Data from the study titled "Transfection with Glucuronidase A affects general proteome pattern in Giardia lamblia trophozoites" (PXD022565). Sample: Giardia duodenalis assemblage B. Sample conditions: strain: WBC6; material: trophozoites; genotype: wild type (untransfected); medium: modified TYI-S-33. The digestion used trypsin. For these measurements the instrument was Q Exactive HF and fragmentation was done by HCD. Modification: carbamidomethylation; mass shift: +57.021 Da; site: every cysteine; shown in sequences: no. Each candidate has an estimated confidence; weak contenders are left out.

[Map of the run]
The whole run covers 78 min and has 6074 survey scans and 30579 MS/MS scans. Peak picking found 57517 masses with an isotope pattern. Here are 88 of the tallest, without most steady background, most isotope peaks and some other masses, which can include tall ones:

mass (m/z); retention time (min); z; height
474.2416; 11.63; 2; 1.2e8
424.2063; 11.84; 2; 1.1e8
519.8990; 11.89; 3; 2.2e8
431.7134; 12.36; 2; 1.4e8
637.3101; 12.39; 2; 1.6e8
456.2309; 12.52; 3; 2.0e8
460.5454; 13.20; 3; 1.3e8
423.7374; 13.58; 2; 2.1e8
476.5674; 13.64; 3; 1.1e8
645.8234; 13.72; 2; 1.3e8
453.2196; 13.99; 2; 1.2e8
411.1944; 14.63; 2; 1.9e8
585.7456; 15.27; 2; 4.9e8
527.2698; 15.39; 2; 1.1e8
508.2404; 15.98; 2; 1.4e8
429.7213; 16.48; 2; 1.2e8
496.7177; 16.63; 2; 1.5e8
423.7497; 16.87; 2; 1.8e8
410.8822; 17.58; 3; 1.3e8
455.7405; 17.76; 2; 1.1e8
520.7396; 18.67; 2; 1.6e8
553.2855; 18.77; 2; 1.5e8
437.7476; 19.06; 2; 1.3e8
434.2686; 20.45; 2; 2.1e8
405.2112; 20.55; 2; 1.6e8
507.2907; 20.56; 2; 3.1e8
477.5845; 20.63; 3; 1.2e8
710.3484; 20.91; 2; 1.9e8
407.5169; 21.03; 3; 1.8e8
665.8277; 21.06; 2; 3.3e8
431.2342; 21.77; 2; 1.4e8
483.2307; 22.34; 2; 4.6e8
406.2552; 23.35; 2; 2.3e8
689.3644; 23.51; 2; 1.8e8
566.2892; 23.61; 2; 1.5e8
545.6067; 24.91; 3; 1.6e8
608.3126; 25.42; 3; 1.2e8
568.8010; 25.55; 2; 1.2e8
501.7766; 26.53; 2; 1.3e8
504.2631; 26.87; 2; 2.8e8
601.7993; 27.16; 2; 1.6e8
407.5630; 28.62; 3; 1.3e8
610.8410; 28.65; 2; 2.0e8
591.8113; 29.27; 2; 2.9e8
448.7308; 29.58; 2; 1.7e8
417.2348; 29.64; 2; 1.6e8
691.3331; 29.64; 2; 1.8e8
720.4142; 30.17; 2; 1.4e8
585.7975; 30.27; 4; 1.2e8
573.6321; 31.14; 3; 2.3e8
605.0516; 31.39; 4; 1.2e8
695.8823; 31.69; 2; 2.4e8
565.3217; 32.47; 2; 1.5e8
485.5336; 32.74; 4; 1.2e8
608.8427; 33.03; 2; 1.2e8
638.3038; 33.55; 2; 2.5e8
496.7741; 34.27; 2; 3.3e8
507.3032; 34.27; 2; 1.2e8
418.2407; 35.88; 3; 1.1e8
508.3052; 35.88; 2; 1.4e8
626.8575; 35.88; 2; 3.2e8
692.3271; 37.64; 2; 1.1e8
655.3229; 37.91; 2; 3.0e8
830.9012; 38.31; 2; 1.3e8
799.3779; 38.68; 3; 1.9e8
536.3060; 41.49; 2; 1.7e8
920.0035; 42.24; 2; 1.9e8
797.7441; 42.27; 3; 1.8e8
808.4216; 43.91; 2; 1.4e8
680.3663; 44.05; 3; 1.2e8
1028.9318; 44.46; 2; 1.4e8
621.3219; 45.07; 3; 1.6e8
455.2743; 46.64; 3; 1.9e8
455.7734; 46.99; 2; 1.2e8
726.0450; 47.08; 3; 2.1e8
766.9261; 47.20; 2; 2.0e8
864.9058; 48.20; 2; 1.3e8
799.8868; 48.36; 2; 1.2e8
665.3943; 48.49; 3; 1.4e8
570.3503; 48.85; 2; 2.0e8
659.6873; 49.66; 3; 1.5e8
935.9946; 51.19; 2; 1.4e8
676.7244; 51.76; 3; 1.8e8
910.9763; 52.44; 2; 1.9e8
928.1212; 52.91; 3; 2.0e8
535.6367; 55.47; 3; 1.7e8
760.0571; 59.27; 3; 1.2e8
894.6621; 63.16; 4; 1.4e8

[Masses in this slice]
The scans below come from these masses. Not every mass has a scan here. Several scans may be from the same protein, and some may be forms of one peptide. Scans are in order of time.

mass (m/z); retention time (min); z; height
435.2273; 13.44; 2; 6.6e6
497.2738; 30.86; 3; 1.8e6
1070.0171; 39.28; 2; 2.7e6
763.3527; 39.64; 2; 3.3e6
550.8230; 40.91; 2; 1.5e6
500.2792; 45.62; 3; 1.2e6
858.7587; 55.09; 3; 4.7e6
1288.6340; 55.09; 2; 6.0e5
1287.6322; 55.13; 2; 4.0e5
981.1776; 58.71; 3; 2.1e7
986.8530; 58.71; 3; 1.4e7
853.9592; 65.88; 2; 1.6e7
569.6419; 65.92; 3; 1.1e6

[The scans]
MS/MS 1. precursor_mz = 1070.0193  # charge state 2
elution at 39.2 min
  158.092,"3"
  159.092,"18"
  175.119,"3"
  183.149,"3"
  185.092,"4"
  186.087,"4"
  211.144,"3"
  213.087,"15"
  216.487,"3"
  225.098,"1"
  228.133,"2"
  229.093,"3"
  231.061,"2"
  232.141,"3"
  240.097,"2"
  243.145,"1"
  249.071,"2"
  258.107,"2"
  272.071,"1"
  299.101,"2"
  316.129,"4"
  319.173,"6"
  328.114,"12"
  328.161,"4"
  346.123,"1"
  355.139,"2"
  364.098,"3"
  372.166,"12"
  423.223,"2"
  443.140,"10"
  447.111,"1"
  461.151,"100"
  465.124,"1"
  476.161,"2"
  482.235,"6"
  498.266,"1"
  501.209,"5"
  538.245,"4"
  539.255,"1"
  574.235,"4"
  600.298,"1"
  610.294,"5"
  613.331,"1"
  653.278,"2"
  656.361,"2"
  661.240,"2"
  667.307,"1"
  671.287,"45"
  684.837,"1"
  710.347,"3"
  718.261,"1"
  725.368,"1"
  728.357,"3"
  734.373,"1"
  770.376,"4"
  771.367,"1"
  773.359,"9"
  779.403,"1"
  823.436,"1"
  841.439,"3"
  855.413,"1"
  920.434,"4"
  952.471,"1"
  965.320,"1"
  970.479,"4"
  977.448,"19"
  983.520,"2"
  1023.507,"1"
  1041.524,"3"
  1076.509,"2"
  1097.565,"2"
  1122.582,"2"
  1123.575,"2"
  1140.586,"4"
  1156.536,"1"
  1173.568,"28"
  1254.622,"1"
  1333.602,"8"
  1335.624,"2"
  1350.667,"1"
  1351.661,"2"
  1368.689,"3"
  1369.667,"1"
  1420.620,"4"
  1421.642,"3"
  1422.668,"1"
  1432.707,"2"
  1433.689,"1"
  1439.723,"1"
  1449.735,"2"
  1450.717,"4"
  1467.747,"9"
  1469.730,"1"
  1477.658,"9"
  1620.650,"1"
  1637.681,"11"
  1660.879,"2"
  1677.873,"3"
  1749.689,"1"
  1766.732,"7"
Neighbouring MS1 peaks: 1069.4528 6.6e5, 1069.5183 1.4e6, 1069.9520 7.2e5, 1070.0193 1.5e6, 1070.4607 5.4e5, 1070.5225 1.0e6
Peptide: EQINKDLEAVNNVPLPDDD at M+1 (very high, 99%)
Ions assigned: y2 (249.071); y3 (364.098); y4 (461.151); y5 (574.235); y6 (671.287); b2 (258.107); b5 (613.331); b6 (728.357); b7 (841.439); b8 (970.479); b9 (1041.524); b10 (1140.586); b11 (1254.622); b12 (1368.689); b12 2+ (684.837); b13 (1467.747); b13 2+ (734.373); b15 (1677.873); y2-H2O (231.061); y4-H2O (443.140); y6-H2O (653.278); b2-H2O (240.097); b6-H2O (710.347); b7-H2O (823.436); b8-H2O (952.471); b9-H2O (1023.507); b10-H2O (1122.582); b10-NH3 (1123.575); b12-H2O (1350.667); b12-NH3 (1351.661); b13-H2O (1449.735); b13-NH3 (1450.717); b13-H2O 2+ (725.368); internal PL-CO (183.149); internal PD-CO (185.092); internal PL (211.144); internal PD (213.087); internal IN (228.133); internal NN (229.093); internal NK (243.145); internal PDD (328.114); internal VNN (328.161); internal PLPD (423.223)

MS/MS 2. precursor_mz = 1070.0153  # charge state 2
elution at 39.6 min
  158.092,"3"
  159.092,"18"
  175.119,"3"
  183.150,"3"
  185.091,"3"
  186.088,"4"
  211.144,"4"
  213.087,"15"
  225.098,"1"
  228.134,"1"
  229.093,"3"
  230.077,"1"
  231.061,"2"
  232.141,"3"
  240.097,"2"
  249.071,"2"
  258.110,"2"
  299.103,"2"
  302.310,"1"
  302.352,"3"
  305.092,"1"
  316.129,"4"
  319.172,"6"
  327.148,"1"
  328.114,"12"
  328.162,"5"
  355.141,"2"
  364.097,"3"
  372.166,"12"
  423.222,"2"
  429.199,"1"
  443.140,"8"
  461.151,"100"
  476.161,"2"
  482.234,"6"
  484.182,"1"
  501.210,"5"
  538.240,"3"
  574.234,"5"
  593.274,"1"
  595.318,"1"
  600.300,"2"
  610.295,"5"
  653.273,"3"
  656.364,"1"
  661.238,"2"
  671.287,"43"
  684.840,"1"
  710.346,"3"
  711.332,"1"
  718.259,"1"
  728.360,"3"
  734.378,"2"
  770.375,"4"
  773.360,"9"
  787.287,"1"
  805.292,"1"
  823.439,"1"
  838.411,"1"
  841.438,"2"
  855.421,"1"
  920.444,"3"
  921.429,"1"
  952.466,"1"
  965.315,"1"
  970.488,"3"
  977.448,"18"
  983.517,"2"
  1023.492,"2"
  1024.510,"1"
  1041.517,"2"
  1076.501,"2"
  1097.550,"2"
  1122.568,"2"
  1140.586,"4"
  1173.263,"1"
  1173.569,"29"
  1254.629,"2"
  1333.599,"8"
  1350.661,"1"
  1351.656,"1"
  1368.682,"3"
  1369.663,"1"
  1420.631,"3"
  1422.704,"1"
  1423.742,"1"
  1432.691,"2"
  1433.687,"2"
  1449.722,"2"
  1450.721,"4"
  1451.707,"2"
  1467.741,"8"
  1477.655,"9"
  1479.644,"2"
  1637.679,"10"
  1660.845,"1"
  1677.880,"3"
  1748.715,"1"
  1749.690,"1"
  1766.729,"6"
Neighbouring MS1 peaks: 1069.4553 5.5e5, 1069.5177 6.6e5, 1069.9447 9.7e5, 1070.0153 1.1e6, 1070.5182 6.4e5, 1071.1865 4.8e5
Peptide: EQINKDLEAVNNVPLPDDD at M+1 (very high, 99%)
Ions assigned: y2 (249.071); y3 (364.097); y4 (461.151); y5 (574.234); y6 (671.287); b2 (258.110); b6 (728.360); b7 (841.438); b8 (970.488); b9 (1041.517); b10 (1140.586); b11 (1254.629); b12 (1368.682); b12 2+ (684.840); b13 (1467.741); b13 2+ (734.378); b15 (1677.880); y2-H2O (231.061); y4-H2O (443.140); y6-H2O (653.273); b2-H2O (240.097); b5-H2O (595.318); b6-H2O (710.346); b6-NH3 (711.332); b8-H2O (952.466); b10-H2O (1122.568); b12-H2O (1350.661); b12-NH3 (1351.656); b13-H2O (1449.722); b13-NH3 (1450.721); b15-NH3 (1660.845); internal PL-CO (183.150); internal PD-CO (185.091); internal PL (211.144); internal PD (213.087); internal IN (228.134); internal NN (229.093); internal PDD (328.114); internal VNN (328.162); internal PLPD (423.222); internal DLEA (429.199)

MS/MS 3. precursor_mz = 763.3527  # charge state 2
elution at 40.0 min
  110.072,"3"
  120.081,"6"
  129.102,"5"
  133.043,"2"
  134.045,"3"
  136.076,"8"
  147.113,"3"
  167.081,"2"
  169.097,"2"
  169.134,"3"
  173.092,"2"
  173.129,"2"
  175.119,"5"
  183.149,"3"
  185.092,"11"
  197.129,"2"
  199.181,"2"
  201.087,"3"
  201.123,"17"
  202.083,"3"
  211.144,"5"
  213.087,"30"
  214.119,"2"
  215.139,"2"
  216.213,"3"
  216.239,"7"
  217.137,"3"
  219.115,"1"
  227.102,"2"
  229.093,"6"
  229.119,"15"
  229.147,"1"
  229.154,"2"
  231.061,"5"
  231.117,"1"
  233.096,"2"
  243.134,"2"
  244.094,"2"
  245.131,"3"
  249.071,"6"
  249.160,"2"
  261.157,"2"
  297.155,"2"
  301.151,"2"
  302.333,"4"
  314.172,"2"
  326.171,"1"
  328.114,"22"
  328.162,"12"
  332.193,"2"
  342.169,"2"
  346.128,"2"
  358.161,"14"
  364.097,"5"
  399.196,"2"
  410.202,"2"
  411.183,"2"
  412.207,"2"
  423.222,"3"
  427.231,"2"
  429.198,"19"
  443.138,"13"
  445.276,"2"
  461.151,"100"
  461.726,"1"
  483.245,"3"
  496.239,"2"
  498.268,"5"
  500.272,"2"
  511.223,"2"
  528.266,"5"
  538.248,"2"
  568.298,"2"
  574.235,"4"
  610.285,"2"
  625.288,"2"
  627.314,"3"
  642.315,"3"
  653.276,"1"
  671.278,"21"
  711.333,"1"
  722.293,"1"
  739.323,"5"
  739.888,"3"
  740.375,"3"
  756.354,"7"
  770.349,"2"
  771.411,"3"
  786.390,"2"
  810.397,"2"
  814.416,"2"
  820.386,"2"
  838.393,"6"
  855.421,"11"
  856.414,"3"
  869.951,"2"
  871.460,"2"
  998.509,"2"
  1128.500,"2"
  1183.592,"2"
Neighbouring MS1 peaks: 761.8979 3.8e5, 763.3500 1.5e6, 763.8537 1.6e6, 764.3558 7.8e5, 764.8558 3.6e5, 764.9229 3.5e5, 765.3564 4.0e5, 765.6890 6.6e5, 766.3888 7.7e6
Peptide: DLEAVNNVPLPDDD (very high, 99%)
Ions assigned: y1 (134.045); y2 (249.071); y3 (364.097); y4 (461.151); y5 (574.235); y6 (671.278); y7 (770.349); b2 (229.119); b3 (358.161); b4 (429.198); b5 (528.266); b6 (642.315); b7 (756.354); b8 (855.421); y2-H2O (231.061); y4-H2O (443.138); y6-H2O (653.276); b4-H2O (411.183); b6-NH3 (625.288); b7-NH3 (739.323); b8-NH3 (838.393); a2 (201.123); a5 (500.272); internal VP-CO (169.134); internal EA-CO (173.092); internal PL-CO (183.149); internal PD-CO (185.092); internal VP (197.129); internal EA (201.087); internal PL (211.144); internal PD (213.087); internal VN (214.119); internal LE-CO (215.139); internal NN (229.093); internal LE (243.134); internal LEA (314.172); internal LPD (326.171); internal PDD (328.114); internal VNN (328.162); internal AVNN (399.196); internal PLPD (423.222); internal VNNV (427.231); internal PLPDD (538.248)

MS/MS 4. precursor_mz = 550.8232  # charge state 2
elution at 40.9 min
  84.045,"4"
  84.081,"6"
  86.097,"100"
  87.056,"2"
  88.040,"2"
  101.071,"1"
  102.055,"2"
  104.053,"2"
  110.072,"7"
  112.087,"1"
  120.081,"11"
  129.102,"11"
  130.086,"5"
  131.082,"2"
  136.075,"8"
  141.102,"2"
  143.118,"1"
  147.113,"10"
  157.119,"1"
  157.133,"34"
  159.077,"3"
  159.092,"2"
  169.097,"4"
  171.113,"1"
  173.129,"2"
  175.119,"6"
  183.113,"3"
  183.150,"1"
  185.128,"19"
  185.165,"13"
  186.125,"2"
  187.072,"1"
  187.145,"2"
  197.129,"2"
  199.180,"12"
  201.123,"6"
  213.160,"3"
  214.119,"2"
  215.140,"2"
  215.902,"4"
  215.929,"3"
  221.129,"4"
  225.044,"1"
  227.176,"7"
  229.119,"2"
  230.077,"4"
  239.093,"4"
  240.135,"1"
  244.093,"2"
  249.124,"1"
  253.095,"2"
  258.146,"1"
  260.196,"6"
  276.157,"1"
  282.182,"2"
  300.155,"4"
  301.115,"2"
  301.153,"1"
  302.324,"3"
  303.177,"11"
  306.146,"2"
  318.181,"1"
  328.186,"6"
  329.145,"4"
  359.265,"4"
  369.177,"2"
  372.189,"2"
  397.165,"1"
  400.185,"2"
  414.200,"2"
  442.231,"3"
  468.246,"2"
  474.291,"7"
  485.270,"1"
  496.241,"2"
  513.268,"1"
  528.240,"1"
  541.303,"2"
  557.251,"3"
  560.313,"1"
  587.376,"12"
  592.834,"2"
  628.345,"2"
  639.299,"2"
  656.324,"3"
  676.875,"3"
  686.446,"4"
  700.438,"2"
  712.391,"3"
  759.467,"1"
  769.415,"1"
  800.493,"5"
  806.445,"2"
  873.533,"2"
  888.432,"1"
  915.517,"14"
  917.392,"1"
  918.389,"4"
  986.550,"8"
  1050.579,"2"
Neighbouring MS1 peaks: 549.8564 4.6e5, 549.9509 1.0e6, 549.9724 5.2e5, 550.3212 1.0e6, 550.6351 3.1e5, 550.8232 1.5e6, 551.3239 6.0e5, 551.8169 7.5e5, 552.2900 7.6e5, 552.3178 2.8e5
Peptide: LADNVLDVIK at M+1 (high, 95%)
Ions assigned: y1 (147.113); y2 (260.196); y3 (359.265); y4 (474.291); y5 (587.376); y6 (686.446); y7 (800.493); y8 (915.517); y9 (986.550); b2 (185.128); b3 (300.155); b4 (414.200); b5 (513.268); y1-H2O (129.102); y1-NH3 (130.086); y9-NH3 2+ (485.270); b5-NH3 (496.241); a2 (157.133); internal AD-CO (159.077); internal VL-CO (185.165); internal NV-CO (186.125); internal AD (187.072); internal LD-CO (201.123); internal VL (213.160); internal NV (214.119); internal LD (229.119); internal DN (230.077); internal ADN (301.115); internal VLD (328.186); internal DNV (329.145); internal ADNV (400.185); internal DNVL (442.231); K-NH3 immonium (84.081); L/I immonium (86.097); N immonium (87.056); D immonium (88.040)

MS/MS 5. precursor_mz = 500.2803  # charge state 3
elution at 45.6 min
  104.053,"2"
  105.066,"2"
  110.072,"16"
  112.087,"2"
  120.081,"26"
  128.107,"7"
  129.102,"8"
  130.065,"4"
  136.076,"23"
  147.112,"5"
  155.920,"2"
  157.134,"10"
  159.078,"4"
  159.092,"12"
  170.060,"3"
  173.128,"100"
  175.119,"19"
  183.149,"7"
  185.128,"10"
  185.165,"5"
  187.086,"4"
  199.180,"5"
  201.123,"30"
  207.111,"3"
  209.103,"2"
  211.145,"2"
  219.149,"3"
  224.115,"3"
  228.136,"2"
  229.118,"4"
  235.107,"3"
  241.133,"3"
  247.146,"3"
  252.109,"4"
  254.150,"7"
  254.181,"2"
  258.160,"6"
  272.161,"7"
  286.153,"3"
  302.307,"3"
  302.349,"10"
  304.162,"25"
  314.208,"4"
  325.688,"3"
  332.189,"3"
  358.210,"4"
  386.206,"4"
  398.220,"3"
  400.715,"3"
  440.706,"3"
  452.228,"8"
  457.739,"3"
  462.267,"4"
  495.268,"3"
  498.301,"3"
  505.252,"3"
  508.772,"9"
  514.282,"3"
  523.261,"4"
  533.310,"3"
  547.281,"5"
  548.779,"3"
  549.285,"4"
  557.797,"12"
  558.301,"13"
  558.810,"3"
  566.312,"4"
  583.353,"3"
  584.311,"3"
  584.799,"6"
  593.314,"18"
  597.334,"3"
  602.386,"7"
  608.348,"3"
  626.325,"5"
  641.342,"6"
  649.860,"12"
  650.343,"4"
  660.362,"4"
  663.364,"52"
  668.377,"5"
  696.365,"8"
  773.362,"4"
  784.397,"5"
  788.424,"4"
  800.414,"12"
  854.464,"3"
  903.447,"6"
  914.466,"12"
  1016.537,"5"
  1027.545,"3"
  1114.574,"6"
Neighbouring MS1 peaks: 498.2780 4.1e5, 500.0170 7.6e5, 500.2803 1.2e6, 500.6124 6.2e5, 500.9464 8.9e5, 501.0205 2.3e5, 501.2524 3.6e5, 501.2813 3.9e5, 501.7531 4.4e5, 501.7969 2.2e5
Peptide: SILASLNHPFLMR (very high, 99%)
Ions assigned: y1 (175.119); y4 (566.312); y5 (663.364); y5 2+ (332.189); y6 (800.414); y6 2+ (400.715); y7 (914.466); y7 2+ (457.739); y8 (1027.545); y8 2+ (514.282); y9 (1114.574); y9 2+ (557.797); y10 2+ (593.314); y11 2+ (649.860); b2 (201.123); b3 (314.208); b11 2+ (597.334); y4-NH3 (549.285); y9-H2O 2+ (548.779); y10-H2O 2+ (584.311); y10-NH3 2+ (584.799); y11-NH3 2+ (641.342); a2 (173.128); internal LA-CO (157.134); internal AS (159.078); internal LA (185.128); internal NH-CO (224.115); internal LN (228.136); internal NH (252.109); internal LAS-H2O (254.150); internal LAS (272.161); internal PFL (358.210); internal ASLN (386.206); internal SLNH (452.228); internal HPFL (495.268); M immonium (104.053); H immonium (110.072); R-NH3 immonium (112.087); F immonium (120.081); y9 2+ M+1 (558.301)

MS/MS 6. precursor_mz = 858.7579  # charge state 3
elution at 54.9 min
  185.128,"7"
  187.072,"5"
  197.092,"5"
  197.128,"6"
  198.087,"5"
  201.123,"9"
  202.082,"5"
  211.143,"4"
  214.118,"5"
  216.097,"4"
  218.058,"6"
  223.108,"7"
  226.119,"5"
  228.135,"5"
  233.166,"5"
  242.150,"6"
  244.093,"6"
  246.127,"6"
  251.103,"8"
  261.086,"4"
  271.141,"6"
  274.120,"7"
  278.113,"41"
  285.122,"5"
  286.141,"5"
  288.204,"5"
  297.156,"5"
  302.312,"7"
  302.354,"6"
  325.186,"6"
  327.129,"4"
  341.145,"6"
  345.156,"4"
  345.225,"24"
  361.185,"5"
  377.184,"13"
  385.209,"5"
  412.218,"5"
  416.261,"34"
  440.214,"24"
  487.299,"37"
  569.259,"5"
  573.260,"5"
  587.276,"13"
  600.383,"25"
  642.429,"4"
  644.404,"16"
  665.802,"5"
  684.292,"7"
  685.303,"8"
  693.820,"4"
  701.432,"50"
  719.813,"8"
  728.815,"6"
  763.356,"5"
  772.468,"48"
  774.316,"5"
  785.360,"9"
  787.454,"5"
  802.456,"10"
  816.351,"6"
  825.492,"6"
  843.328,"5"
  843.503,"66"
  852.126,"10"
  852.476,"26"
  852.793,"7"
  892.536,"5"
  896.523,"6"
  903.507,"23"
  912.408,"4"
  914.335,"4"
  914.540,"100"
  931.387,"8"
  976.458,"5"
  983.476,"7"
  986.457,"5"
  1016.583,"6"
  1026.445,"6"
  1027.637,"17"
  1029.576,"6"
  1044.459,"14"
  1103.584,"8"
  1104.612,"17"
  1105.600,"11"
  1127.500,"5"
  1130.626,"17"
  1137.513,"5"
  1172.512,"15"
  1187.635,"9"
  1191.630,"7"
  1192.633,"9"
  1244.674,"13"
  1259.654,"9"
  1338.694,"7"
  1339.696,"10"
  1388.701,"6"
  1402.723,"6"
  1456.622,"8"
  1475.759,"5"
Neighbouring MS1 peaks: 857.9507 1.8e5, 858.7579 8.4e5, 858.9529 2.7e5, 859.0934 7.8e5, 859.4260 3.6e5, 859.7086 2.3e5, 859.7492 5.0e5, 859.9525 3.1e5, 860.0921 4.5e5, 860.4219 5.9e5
Peptide: DAGPVFNDDIQGTGCIAAATIAAGLR (very high, 99%)
Ions assigned: y2 (288.204); y3 (345.225); y4 (416.261); y5 (487.299); y6 (600.383); y7 (701.432); y8 (772.468); y9 (843.503); y10 (914.540); y11 (1027.637); y13 (1244.674); b2 (187.072); b3 (244.093); b4 (341.145); b5 (440.214); b6 (587.276); b8 (816.351); b9 (931.387); b10 (1044.459); b11 (1172.512); y9-H2O (825.492); y10-H2O (896.523); b7-NH3 (684.292); b10-H2O (1026.445); a3 (216.097); a5 (412.218); internal IA (185.128); internal PV (197.128); internal AAA (214.118); internal GC (218.058); internal AGP (226.119); internal IQ (242.150); internal CI-CO (246.127); internal CI (274.120); internal AGPV (325.186); internal CIA (345.156); internal VFN (361.185)

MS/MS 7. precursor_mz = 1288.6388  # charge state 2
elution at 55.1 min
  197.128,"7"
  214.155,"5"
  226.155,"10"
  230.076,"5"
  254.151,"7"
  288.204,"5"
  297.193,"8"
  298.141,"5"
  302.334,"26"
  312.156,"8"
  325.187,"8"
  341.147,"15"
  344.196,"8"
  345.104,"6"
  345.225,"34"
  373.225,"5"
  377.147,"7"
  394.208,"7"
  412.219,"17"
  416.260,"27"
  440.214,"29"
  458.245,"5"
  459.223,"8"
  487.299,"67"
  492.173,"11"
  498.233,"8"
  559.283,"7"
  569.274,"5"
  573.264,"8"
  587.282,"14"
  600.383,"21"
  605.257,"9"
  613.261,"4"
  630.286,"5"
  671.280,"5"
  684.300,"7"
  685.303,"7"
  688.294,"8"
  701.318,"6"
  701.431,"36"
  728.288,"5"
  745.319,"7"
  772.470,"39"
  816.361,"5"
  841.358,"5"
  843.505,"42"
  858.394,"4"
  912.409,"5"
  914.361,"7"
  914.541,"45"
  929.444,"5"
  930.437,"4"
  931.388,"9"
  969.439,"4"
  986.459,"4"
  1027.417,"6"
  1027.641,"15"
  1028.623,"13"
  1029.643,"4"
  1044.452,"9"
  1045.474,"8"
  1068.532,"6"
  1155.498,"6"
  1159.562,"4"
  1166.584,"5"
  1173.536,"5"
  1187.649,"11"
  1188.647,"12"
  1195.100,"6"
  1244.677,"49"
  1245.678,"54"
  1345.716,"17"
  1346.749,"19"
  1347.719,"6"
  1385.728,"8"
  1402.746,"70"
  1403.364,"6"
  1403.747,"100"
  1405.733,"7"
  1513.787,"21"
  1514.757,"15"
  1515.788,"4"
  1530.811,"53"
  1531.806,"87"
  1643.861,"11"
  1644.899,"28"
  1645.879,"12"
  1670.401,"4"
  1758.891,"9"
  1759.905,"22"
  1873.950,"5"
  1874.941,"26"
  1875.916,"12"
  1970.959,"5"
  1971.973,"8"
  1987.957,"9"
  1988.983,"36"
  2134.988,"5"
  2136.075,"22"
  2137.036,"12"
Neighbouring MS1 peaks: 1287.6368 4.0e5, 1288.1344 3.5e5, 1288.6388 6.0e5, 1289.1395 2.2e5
Peptide: DAGPVFNDDIQ(+0.98)GTGCIAAATIAAGLR at M+1 (high, 85%)
Ions assigned: y2 (288.204); y3 (345.225); y4 (416.260); y5 (487.299); y6 (600.383); y7 (701.431); y8 (772.470); y9 (843.505); y10 (914.541); y11 (1027.641); y12 (1187.649); y13 (1244.677); y14 (1345.716); y15 (1402.746); y16 (1531.806); y17 (1644.899); y18 (1759.905); y19 (1874.941); y20 (1988.983); y21 (2136.075); y21 2+ (1068.532); y23 2+ (1166.584); y24 2+ (1195.100); b4 (341.147); b5 (440.214); b6 (587.282); b7 (701.318); b8 (816.361); b9 (931.388); b10 (1044.452); y15-NH3 (1385.728); y16-H2O (1513.787); y16-NH3 (1514.757); y19-NH3 2+ (929.444); y20-H2O (1970.959); y20-NH3 (1971.973); y20-NH3 2+ (986.459); b6-H2O (569.274); b7-NH3 (684.300); b9-NH3 (914.361); b11-H2O (1155.498); a5 (412.219); internal PV (197.128); internal ND (230.076); internal GPV (254.151); internal AGPV (325.187); internal PVF (344.196); internal NDD (345.104); internal FND (377.147); internal FNDD (492.173); internal PVFND (573.264); internal PVFNDD (688.294); b7-NH3 M+1 (685.303); y12 M+1 (1188.647); y13 M+1 (1245.678); y15 M+1 (1403.747)

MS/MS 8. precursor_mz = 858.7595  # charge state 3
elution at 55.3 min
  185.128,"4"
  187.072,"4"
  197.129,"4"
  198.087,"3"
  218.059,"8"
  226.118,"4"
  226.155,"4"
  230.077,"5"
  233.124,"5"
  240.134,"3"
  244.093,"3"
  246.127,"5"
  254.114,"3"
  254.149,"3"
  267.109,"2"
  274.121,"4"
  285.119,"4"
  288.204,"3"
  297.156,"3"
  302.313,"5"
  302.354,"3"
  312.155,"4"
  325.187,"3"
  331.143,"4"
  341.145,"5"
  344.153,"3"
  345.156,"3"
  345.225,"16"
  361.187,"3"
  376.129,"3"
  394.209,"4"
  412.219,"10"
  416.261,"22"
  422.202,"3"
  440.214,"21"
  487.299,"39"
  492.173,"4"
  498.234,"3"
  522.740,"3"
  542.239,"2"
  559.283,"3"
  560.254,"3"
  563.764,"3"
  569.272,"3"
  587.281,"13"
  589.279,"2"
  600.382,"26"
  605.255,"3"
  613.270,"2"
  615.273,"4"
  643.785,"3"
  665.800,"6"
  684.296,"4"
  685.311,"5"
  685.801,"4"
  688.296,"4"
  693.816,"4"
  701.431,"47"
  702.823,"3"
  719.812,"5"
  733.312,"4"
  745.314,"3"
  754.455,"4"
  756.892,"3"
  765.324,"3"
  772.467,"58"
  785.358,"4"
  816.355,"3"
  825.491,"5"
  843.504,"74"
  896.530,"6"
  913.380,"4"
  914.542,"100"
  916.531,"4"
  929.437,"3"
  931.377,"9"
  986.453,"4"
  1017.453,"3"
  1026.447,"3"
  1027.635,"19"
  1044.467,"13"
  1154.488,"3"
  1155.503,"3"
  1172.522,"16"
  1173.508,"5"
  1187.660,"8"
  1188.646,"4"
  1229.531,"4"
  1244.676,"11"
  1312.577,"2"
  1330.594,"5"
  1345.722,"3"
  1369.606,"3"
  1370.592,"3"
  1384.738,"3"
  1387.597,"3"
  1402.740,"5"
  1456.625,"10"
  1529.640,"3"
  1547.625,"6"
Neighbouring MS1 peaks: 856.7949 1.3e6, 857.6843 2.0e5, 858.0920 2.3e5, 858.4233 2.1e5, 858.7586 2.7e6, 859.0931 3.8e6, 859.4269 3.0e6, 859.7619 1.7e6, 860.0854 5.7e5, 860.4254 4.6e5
The same precursor as scan 6 and at about the same time. Shared peaks include scan 6's y5, y6, y7, y8, y9, y10, y11 and y13.
Peptide: DAGPVFNDDIQGTGCIAAATIAAGLR (very high, 99%)
Ions assigned: y2 (288.204); y3 (345.225); y4 (416.261); y5 (487.299); y6 (600.382); y7 (701.431); y8 (772.467); y9 (843.504); y10 (914.542); y11 (1027.635); y12 (1187.660); y13 (1244.676); y14 (1345.722); y15 (1402.740); b2 (187.072); b3 (244.093); b4 (341.145); b5 (440.214); b6 (587.281); b8 (816.355); b9 (931.377); b10 (1044.467); b11 (1172.522); b12 (1229.531); b13 (1330.594); b14 (1387.597); b15 (1547.625); y8-H2O (754.455); y9-H2O (825.491); y10-H2O (896.530); y15-H2O (1384.738); y16-H2O 2+ (756.892); b5-H2O (422.202); b6-H2O (569.272); b7-NH3 (684.296); b10-H2O (1026.447); b11-NH3 (1155.503); b13-H2O (1312.577); b14-H2O (1369.606); b14-NH3 (1370.592); b15-H2O (1529.640); a5 (412.219); a6 (559.283); internal IA (185.128); internal PV (197.129); internal GC (218.059); internal AGP (226.118); internal ND (230.077); internal CI-CO (246.127); internal GPV (254.149); internal CI (274.121); internal AGPV (325.187); internal GCI (331.143); internal VFN (361.187); internal GTGC (376.129); internal FNDD (492.173); internal PVFNDD (688.296)

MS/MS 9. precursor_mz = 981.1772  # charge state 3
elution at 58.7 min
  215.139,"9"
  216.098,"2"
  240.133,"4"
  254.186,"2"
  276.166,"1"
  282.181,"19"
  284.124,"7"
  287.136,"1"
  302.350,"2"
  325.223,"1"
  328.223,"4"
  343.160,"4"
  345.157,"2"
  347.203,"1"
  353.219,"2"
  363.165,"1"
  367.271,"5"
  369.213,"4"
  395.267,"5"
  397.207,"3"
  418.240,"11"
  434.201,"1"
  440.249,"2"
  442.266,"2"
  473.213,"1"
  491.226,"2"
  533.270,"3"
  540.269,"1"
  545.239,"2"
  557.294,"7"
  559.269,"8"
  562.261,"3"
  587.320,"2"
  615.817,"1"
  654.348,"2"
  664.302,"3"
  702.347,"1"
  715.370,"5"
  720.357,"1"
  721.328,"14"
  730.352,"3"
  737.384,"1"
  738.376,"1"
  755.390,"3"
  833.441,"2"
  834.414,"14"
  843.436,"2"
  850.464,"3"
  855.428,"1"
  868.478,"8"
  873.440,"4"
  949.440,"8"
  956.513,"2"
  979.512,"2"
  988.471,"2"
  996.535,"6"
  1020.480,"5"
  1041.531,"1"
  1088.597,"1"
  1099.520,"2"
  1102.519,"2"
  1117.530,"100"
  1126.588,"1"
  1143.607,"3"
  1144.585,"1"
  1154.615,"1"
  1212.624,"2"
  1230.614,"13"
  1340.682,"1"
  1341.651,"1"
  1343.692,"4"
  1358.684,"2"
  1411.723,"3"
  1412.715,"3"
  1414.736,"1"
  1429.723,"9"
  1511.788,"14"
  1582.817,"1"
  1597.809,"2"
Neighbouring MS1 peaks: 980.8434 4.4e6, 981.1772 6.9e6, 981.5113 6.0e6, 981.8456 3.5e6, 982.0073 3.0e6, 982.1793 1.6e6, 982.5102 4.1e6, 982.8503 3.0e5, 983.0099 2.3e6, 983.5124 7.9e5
Peptide: TLLNDPTIQFSQAPALLPADIGMDAATR at M+1 (very high, 99%)
Ions assigned: y2 (276.166); y3 (347.203); y4 (418.240); y5 (533.270); y6 (664.302); y7 (721.328); y8 (834.414); y9 (949.440); y10 (1020.480); y11 (1117.530); y11 2+ (559.269); y12 2+ (615.817); y13 (1343.692); y14 (1414.736); y15 (1511.788); y16 (1582.817); b2 (215.139); b3 (328.223); b4 (442.266); b5 (557.294); b6 (654.348); b7 (755.390); b8 (868.478); b9 (996.535); b10 (1143.607); b12 (1358.684); b13 (1429.723); b15 (1597.809); y11-H2O (1099.520); b5-NH3 (540.269); b7-H2O (737.384); b8-H2O (850.464); b9-NH3 (979.512); b10-NH3 (1126.588); b11-H2O (1212.624); b12-H2O (1340.682); b13-H2O (1411.723); b13-NH3 (1412.715); internal SQ (216.098); internal APA (240.133); internal PAL (282.181); internal PAD (284.124); internal SQA (287.136); internal LND (343.160); internal QFS-H2O (345.157); internal APAL (353.219); internal QFS (363.165); internal PALL (395.267); internal LPAD (397.207); internal FSQA (434.201); internal PTIQ (440.249); internal QFSQ (491.226); internal PTIQF (587.320)

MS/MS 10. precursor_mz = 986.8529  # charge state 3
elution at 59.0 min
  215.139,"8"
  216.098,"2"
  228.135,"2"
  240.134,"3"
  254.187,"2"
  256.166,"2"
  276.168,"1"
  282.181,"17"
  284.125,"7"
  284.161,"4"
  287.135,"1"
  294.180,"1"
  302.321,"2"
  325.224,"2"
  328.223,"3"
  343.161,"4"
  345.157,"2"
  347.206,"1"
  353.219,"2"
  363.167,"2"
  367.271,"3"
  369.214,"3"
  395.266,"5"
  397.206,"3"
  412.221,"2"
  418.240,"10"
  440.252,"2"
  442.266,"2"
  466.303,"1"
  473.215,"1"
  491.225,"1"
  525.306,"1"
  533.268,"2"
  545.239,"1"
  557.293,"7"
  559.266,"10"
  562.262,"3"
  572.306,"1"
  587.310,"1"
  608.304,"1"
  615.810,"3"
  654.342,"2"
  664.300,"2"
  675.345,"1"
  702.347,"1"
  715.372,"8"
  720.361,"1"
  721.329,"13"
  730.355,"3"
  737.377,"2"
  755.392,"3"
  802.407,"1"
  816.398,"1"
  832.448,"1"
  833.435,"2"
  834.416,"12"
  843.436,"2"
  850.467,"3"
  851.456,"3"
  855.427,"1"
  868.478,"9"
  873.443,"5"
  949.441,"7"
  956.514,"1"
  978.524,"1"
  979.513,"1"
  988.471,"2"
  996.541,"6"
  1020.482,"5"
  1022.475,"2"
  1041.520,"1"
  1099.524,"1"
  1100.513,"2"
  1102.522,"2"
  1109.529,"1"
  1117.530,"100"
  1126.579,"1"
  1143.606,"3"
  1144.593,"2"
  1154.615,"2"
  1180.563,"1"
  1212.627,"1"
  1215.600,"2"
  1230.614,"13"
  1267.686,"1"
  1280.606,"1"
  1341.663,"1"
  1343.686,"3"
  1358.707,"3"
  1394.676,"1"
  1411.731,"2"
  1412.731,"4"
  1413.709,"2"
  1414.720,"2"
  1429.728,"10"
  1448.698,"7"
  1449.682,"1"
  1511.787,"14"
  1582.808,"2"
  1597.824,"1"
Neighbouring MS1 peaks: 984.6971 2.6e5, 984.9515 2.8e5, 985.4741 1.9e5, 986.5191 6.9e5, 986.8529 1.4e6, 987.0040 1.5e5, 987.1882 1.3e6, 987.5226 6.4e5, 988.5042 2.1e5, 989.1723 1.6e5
Peptide: TLLNDPTIQFSQAP(+15.99)ALLPADIGMDAATR at M+2 (high, 90%)
Ions assigned: y2 (276.168); y3 (347.206); y4 (418.240); y5 (533.268); y6 (664.300); y7 (721.329); y8 (834.416); y9 (949.441); y10 (1020.482); y11 (1117.530); y11 2+ (559.266); y12 2+ (615.810); y13 (1343.686); y14 (1414.720); b2 (215.139); b3 (328.223); b4 (442.266); b5 (557.293); b6 (654.342); b7 (755.392); b8 (868.478); b9 (996.541); b10 (1143.606); b12 (1358.707); b13 (1429.728); y8-H2O (816.398); y11-H2O (1099.524); y11-NH3 (1100.513); y17-NH3 2+ (855.427); b7-H2O (737.377); b8-H2O (850.467); b8-NH3 (851.456); b9-H2O (978.524); b9-NH3 (979.513); b10-NH3 (1126.579); b11-H2O (1212.627); b12-NH3 (1341.663); b13-H2O (1411.731); internal SQ (216.098); internal LN (228.135); internal LPA (282.181); internal PAD (284.125); internal SQA (287.135); internal LND (343.161); internal QFS-H2O (345.157); internal QFS (363.167); internal AP(+15.99)AL (369.214); internal ALLP (395.266); internal LPAD (397.206); internal PTIQ (440.252); internal QFSQ (491.225); b13-H2O M+1 (1412.731)

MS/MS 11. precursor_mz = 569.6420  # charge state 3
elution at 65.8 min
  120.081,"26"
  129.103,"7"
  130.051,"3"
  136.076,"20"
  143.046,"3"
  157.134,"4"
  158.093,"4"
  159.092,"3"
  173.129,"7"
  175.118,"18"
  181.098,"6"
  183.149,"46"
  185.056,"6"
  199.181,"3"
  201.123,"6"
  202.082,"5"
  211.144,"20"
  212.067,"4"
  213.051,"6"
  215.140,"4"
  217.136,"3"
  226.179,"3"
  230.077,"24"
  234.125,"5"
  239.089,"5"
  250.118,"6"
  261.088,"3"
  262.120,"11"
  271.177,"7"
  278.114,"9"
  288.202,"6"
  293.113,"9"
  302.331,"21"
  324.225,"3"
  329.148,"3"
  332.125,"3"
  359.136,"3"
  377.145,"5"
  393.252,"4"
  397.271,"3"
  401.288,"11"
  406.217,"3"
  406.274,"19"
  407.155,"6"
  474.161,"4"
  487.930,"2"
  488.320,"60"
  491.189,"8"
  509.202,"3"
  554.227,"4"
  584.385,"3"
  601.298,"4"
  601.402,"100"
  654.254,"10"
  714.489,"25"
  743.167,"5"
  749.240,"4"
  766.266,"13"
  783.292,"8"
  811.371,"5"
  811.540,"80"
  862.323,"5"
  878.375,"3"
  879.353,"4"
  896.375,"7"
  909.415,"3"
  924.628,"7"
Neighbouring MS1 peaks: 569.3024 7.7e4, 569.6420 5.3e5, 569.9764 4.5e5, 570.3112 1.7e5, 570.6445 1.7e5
Peptide: DNFNYELPILSILR (very high, 99%)
Ions assigned: y1 (175.118); y2 (288.202); y3 (401.288); y4 (488.320); y5 (601.402); y6 (714.489); y7 (811.540); y7 2+ (406.274); y8 (924.628); b2 (230.077); b3 (377.145); b4 (491.189); b5 (654.254); b6 (783.292); b7 (896.375); y1-NH3 (158.093); y2-NH3 (271.177); y5-NH3 (584.385); y7-H2O 2+ (397.271); b2-H2O (212.067); b2-NH3 (213.051); b3-H2O (359.136); b4-NH3 (474.161); b6-NH3 (766.266); b7-H2O (878.375); b7-NH3 (879.353); a2 (202.082); internal LS-CO (173.129); internal LP-CO (183.149); internal LS (201.123); internal LP (211.144); internal NF-CO (234.125); internal NY-CO (250.118); internal NF (262.120); internal NY (278.114); internal YE (293.113); internal NYE (407.155); internal FNYE (554.227); F immonium (120.081); Y immonium (136.076)

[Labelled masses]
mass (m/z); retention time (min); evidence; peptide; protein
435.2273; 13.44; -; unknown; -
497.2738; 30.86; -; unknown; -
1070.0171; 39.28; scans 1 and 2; EQINKDLEAVNNVPLPDDD at M+1; GTP-binding nuclear protein (A0A132NSD0)
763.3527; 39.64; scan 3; DLEAVNNVPLPDDD; GTP-binding nuclear protein (A0A132NSD0)
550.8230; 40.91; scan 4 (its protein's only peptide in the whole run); LADNVLDVIK at M+1; Uncharacterized protein (A0A132NX54) (rests on one peptide)
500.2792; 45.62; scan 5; SILASLNHPFLMR; -
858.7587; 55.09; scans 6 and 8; DAGPVFNDDIQGTGCIAAATIAAGLR; -
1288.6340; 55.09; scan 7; DAGPVFNDDIQ(+0.98)GTGCIAAATIAAGLR at M+1; -
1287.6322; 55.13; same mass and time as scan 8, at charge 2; DAGPVFNDDIQGTGCIAAATIAAGLR; -
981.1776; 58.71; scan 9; TLLNDPTIQFSQAPALLPADIGMDAATR at M+1; GTP-binding nuclear protein (A0A132NSD0)
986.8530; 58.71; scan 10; TLLNDPTIQFSQAP(+15.99)ALLPADIGMDAATR at M+2; GTP-binding nuclear protein (A0A132NSD0)
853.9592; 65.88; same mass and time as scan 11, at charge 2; DNFNYELPILSILR; GTP-binding nuclear protein (A0A132NSD0)
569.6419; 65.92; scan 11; DNFNYELPILSILR; GTP-binding nuclear protein (A0A132NSD0)

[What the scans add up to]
- Scans 1, 2, 3, 9, 10 and 11: 4 peptides of GTP-binding nuclear protein (QR46_3128, A0A132NSD0). These scans cover residues 166-226 of its 226 residues.